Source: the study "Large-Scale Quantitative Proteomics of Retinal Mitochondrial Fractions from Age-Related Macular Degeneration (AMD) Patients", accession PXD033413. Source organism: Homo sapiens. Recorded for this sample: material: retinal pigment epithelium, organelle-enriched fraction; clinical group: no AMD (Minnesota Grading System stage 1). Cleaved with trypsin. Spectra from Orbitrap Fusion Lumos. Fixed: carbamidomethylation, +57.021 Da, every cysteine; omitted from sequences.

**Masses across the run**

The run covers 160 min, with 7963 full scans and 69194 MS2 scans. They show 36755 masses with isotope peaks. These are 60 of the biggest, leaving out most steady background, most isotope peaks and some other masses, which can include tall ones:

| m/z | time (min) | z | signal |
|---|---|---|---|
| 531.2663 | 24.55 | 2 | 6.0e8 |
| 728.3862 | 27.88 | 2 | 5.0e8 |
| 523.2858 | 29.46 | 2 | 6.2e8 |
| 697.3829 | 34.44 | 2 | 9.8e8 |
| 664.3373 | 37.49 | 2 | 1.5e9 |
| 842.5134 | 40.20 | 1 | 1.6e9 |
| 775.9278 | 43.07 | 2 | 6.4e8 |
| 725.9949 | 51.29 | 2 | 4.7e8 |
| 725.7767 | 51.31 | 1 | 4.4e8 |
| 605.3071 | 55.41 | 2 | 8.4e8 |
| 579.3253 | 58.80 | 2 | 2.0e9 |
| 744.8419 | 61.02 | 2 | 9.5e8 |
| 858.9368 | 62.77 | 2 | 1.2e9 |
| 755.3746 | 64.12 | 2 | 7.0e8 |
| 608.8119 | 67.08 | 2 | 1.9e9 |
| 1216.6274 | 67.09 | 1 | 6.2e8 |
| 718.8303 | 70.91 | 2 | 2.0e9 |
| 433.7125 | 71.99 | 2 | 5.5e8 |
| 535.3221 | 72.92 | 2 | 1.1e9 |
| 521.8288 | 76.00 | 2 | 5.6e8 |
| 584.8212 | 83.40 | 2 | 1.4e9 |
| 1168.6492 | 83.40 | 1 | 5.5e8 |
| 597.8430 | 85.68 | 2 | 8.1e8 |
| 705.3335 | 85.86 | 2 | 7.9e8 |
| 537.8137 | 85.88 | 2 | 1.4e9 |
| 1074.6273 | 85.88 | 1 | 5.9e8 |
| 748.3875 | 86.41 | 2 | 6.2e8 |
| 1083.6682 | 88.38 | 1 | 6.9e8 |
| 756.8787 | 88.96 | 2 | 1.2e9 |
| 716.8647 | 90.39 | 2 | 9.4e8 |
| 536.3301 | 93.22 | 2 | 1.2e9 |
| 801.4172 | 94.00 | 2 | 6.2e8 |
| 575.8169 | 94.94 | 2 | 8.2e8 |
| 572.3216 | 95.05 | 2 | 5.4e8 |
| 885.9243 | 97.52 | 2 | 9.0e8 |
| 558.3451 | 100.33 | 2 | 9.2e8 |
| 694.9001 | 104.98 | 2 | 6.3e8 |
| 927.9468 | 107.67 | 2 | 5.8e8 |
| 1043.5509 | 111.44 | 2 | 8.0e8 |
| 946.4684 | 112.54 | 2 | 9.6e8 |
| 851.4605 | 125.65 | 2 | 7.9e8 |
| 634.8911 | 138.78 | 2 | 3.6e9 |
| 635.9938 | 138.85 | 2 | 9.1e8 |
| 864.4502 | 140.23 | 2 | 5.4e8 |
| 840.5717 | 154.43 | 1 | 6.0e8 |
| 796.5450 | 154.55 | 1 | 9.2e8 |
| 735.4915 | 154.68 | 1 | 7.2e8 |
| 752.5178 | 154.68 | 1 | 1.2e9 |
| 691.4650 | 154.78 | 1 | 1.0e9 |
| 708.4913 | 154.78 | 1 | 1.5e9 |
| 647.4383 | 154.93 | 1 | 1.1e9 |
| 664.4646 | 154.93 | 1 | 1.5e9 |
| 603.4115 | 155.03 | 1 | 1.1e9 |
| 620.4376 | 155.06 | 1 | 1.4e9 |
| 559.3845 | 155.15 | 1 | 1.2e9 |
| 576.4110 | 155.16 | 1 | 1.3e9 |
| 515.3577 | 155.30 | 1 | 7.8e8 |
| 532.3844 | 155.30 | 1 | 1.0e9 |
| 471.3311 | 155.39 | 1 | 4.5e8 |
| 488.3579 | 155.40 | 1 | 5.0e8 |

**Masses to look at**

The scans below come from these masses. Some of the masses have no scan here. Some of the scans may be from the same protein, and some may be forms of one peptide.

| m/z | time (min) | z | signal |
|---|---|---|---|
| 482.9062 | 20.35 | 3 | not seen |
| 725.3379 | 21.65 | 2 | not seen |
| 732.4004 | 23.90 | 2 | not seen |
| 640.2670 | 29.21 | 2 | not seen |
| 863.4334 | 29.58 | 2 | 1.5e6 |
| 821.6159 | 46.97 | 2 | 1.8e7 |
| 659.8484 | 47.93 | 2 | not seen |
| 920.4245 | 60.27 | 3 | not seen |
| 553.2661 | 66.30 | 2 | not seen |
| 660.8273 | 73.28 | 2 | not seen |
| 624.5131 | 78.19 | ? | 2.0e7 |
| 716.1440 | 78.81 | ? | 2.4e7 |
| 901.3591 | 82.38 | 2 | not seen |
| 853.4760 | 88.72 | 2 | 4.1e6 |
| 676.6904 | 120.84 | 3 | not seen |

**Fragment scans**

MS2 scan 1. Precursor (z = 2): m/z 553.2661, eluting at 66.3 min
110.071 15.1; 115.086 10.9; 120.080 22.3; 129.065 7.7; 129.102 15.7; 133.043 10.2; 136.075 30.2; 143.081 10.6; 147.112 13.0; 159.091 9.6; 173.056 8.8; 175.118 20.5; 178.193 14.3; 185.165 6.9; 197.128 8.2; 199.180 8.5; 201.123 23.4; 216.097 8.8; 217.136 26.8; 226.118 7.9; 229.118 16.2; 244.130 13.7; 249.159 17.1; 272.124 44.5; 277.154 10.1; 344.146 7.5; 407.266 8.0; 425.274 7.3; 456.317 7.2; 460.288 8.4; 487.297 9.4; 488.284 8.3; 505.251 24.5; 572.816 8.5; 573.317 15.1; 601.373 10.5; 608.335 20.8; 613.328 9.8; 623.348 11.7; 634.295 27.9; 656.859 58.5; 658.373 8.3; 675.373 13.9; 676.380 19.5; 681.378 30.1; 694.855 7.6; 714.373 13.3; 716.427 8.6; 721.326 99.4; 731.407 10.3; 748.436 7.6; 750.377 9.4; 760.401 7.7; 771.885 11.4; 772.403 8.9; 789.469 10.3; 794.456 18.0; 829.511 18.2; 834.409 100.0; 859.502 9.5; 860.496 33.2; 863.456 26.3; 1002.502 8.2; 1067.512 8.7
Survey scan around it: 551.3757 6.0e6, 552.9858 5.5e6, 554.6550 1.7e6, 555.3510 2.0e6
Rank 1: DGVLSEWSGR (prob. 99%)
Ions assigned:
159.091  Imm-W
173.056  b2
175.118  y1
244.130  a3
272.124  b3
505.251  y4
634.295  y5
721.326  y6
834.409  y7

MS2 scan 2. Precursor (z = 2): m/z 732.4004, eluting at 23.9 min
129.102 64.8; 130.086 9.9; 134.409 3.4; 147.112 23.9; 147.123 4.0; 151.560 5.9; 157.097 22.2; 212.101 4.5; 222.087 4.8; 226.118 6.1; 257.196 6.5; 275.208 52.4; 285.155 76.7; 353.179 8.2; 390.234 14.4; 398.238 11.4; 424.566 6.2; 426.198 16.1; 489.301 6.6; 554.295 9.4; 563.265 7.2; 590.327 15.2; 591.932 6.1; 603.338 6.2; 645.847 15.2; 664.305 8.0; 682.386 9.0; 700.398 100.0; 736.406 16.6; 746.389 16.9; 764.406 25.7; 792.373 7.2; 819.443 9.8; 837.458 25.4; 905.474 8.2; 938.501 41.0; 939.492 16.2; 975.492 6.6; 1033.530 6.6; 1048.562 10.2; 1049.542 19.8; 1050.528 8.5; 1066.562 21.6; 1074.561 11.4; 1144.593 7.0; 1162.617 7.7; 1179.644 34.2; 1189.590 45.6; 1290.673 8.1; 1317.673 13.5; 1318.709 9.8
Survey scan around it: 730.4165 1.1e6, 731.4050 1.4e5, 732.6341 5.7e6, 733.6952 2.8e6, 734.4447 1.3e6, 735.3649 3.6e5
Rank 1: GVQLQTHPNVDKK (prob. 99%)
Ions assigned:
129.102  a2
130.086  y1-NH3
147.112  y1
157.097  b2
212.101  int. PN
257.196  y2-H2O
275.208  y2
285.155  b3
390.234  y3
398.238  b4
426.198  int. PNVD
489.301  y4
554.295  int. PNVDK
590.327  y10²⁺
603.338  y5
645.847  y11-NH3²⁺
682.386  y6-H2O
700.398  y6
736.406  a7
746.389  b7-H2O
764.406  b7
819.443  y7-H2O
837.458  y7
938.501  y8
975.492  b9
1048.562  y9-H2O
1049.542  y9-NH3
1066.562  y9
1074.561  b10
1162.617  y10-NH3
1179.644  y10
1189.590  b11
1290.673  y11-NH3
1317.673  b12

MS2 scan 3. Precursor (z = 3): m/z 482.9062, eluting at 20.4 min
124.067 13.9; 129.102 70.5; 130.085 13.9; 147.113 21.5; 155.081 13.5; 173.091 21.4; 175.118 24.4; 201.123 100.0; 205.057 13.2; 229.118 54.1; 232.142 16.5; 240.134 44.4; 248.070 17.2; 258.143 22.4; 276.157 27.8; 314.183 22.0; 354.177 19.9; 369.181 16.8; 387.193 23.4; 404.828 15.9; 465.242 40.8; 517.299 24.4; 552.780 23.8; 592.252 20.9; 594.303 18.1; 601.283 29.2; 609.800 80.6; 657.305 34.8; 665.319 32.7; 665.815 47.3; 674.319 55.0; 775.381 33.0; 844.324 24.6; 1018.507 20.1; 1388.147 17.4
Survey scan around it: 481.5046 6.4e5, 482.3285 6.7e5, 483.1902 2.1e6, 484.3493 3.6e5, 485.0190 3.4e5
Rank 1: VENSNKEEIQEK (prob. 99%)
Ions assigned:
129.102  y1-H2O
130.085  y1-NH3
147.113  y1
201.123  a2
229.118  b2
258.143  y2-H2O
276.157  y2
517.299  y4
552.780  y9²⁺
601.283  y10-NH3²⁺
609.800  y10²⁺
665.319  y11-H2O²⁺
665.815  y11-NH3²⁺
674.319  y11²⁺
775.381  y6

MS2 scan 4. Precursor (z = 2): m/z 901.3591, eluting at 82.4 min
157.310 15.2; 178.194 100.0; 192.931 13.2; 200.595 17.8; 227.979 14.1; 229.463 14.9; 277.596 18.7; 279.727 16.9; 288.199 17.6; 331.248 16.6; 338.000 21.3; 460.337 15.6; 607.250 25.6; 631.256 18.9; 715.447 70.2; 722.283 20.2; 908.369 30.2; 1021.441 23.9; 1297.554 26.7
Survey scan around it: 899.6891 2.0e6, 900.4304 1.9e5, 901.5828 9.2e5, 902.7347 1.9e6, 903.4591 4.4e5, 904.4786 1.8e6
Rank 1: GTGCEFELWDCGGDAK (prob. 90%)
Ions assigned:
607.250  y6
722.283  y7
908.369  y8
1021.441  y9
1297.554  y11

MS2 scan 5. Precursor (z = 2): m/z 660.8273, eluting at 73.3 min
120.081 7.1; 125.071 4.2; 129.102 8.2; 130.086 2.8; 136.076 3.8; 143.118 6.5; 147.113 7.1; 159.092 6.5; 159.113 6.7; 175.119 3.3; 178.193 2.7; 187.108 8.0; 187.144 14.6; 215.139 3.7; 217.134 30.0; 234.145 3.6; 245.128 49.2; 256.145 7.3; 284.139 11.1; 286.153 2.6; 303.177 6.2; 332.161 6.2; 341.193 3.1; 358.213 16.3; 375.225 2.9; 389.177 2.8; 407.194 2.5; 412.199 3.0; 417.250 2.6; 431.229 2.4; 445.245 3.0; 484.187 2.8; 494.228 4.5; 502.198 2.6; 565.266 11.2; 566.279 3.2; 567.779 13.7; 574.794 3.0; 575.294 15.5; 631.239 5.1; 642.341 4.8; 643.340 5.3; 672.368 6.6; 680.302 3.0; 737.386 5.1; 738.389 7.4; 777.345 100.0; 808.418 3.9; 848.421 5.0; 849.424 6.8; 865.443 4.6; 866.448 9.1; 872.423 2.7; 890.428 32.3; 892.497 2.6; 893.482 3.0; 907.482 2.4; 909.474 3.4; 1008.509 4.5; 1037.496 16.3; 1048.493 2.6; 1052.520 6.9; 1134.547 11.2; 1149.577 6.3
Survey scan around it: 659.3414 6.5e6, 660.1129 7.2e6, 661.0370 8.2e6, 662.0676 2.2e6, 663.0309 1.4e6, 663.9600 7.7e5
Rank 1: VSPFLPDASMEK (prob. 99%)
Ions assigned:
120.081  Imm-F
129.102  y1-H2O
130.086  y1-NH3
147.113  y1
159.113  a2
187.108  b2
217.134  int. PF-CO
245.128  int. PF
332.161  int. SPF
358.213  int. PFL
389.177  y7²⁺
407.194  y3
431.229  b4
445.245  int. SPFL
494.228  y4
502.198  int. PDASM
565.266  y5
567.779  y10²⁺
631.239  int. PDASME
738.389  b7-H2O
777.345  y7
872.423  y8-H2O
890.428  y8
1037.496  y9
1134.547  y10

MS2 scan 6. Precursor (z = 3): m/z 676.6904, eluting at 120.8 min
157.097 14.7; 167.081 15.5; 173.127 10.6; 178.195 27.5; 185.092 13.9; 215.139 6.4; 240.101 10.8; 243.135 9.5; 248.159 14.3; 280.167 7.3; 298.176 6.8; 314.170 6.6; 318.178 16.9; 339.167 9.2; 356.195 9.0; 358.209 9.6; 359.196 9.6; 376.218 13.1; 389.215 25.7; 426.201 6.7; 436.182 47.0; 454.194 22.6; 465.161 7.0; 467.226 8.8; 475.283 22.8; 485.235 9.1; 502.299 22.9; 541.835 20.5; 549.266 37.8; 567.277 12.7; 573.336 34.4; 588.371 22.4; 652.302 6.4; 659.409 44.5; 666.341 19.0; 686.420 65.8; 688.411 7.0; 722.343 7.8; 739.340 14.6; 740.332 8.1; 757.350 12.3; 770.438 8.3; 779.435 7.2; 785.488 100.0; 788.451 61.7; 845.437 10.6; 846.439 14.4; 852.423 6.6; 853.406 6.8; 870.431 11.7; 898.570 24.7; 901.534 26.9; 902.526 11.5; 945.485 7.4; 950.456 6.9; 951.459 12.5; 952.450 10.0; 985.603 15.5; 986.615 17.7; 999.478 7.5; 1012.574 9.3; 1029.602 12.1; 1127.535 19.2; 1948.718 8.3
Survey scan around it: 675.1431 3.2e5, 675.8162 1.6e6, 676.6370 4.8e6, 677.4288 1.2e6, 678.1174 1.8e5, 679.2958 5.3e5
Rank 1: EGLGQGQSLEQLEALVQTK (prob. 99%)
Ions assigned:
248.159  y2
314.170  int. LEA
339.167  b4-H2O
356.195  int. GLGQ
358.209  y3-H2O
359.196  y3-NH3
376.218  y3
467.226  b5-H2O
475.283  y4
485.235  b5
588.371  y5
652.302  b7-H2O
659.409  y6
739.340  b8-H2O
740.332  b8-NH3
757.350  b8
770.438  y7-H2O
788.451  y7
852.423  b9-H2O
853.406  b9-NH3
870.431  b9
901.534  y8
999.478  b10
1012.574  y9-NH3
1029.602  y9
1127.535  b11

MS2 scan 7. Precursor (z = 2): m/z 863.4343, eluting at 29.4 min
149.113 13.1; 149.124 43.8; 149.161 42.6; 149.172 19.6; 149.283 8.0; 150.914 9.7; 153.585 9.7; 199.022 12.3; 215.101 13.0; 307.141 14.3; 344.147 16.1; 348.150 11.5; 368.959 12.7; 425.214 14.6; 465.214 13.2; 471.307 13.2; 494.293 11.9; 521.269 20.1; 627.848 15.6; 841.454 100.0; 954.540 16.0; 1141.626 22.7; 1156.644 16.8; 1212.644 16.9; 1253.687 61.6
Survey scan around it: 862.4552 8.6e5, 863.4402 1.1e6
Rank 1: VDEEPTTLPSGEAKPR (prob. 90%)
Ions assigned:
215.101  b2
344.147  b3
471.307  y4
841.454  y8
954.540  y9
1156.644  y11
1253.687  y12

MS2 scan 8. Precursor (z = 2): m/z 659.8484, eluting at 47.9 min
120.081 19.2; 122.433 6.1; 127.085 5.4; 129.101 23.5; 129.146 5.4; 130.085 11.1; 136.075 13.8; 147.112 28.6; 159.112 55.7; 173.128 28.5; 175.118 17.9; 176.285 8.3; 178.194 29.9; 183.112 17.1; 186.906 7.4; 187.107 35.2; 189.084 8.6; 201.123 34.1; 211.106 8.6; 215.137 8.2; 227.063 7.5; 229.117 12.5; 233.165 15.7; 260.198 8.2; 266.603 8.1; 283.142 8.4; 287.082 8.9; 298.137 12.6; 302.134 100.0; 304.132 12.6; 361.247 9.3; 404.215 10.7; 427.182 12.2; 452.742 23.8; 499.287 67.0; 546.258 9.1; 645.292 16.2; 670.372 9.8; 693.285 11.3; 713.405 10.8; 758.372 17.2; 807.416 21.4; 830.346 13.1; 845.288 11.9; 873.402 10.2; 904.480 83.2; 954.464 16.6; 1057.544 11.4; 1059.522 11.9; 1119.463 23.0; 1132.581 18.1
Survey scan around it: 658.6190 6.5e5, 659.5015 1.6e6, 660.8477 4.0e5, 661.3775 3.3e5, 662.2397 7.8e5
Rank 1: SVDLPHCHLIK (prob. 99%)
Ions assigned:
129.101  y1-H2O
130.085  y1-NH3
147.112  y1
159.112  a2
187.107  b2
201.123  int. DL-CO
229.117  int. DL
260.198  y2
302.134  b3
404.215  y6²⁺
452.742  y7²⁺
645.292  int. PHCHL
670.372  y5
758.372  int. PHCHLI
807.416  y6
904.480  y7
1059.522  b9
1132.581  y9

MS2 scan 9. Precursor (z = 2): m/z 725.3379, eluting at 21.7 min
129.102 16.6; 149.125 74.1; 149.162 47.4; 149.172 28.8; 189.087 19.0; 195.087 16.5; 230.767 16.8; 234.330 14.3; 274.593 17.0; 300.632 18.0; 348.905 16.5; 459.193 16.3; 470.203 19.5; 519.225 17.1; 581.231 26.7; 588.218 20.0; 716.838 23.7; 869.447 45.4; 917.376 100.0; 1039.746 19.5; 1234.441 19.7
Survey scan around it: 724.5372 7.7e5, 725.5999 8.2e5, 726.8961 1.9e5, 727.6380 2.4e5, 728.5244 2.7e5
Rank 1: no confident match

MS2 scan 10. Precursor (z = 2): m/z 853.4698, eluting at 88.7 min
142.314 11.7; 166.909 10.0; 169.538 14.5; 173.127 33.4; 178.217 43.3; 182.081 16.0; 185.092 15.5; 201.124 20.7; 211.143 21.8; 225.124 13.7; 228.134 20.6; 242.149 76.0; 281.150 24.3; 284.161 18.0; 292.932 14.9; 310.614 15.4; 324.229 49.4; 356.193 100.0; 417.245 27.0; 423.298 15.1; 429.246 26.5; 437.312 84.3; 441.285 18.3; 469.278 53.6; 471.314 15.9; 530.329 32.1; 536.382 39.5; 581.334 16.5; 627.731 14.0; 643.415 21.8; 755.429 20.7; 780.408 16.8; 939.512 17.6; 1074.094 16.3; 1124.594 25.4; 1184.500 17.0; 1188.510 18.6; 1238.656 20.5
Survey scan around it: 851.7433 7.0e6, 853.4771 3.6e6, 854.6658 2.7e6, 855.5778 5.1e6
Rank 1: IQNILSEKPTVTTVY (prob. 99%)
Ions assigned:
182.081  y1
225.124  b2-NH3
242.149  b2
281.150  y2
356.193  b3
441.285  a4
469.278  b4
780.408  y7
1124.594  y10

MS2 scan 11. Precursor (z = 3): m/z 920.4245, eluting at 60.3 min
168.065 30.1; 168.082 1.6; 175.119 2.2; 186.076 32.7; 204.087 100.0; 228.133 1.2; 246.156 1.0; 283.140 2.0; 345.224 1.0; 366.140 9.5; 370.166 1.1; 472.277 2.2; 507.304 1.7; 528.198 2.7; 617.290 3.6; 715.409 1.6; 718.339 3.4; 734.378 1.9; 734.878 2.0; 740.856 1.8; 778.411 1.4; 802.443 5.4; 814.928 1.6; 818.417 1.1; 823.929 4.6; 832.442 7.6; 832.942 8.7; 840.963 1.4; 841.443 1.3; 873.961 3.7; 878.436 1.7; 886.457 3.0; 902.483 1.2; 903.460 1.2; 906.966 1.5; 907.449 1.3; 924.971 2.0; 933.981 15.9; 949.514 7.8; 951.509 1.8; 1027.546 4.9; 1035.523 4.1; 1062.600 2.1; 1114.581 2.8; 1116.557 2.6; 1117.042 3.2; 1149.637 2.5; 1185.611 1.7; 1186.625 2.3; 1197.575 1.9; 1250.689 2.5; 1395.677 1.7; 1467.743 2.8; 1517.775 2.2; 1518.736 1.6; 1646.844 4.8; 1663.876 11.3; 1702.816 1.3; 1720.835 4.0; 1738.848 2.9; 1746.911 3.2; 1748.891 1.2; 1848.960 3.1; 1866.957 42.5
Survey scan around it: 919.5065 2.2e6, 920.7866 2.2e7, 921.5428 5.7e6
Rank 1: GELN(+1095.40)TSIFSSRPIDK (prob. 90%)
Ions assigned:
168.065  oxonium HexNAc-2H2O
186.076  oxonium HexNAc-H2O
204.087  oxonium HexNAc
228.133  int. LN
366.140  oxonium HexHexNAc
472.277  y4
528.198  oxonium Hex2HexNAc
715.409  y6
802.443  y7
832.442  Y0²⁺
832.942  Y0²⁺ iso1
933.981  Y1²⁺
949.514  y8
1035.523  Y2²⁺
1062.600  y9
1116.557  Y3²⁺
1149.637  y10
1197.575  Y4²⁺
1250.689  y11
1517.775  b14
1663.876  Y0
1866.957  Y1

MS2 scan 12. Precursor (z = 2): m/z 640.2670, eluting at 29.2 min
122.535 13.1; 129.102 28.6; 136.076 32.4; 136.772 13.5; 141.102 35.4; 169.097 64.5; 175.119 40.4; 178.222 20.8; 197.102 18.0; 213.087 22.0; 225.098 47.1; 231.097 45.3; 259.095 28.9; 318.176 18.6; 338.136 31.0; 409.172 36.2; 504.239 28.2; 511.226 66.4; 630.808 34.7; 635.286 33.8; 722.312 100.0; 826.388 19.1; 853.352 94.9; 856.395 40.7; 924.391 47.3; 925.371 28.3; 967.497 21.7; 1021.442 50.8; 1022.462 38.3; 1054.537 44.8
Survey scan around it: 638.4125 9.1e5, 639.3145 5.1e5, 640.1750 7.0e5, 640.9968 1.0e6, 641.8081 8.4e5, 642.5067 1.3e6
Rank 1: EEPAMSMDANGK (prob. 99%)
Ions assigned:
129.102  y1-H2O
141.102  int. PA-CO
169.097  int. PA
231.097  a2
259.095  b2
318.176  y3
338.136  b3-H2O
409.172  b4-H2O
504.239  y5
511.226  y10²⁺
635.286  y6
722.312  y7
853.352  y8
924.391  y9
1021.442  y10

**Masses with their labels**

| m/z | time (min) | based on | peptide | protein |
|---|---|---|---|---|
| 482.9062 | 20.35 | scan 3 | VENSNKEEIQEK | AKAP9 |
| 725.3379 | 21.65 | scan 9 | unassigned | - |
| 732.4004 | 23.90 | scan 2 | GVQLQTHPNVDKK | ARCN1 |
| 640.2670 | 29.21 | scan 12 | EEPAMSMDANGK | COPB2 |
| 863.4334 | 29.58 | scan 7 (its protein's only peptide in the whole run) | VDEEPTTLPSGEAKPR | WASHC2A (or a close relative) (rests on one peptide) |
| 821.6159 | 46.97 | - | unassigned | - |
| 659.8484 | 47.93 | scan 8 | SVDLPHCHLIK | PON2 |
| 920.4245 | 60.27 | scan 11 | GELN(+1095.40)TSIFSSRPIDK | PCYOX1 |
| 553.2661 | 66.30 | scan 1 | DGVLSEWSGR | FAM91A1 |
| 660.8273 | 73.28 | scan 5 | VSPFLPDASMEK | IMPG2 |
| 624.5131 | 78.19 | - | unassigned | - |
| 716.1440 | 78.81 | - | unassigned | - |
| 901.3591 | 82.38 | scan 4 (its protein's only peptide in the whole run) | GTGCEFELWDCGGDAK | IFT22 (rests on one peptide) |
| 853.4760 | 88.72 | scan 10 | IQNILSEKPTVTTVY | PON2 |
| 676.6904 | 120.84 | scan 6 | EGLGQGQSLEQLEALVQTK | HOMER3 |

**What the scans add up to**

- Scans 8 and 10: 2 peptides of Serum paraoxonase/arylesterase 2 (PON2, Q15165). These scans cover residues 36-46 and 306-320 of its 354 residues.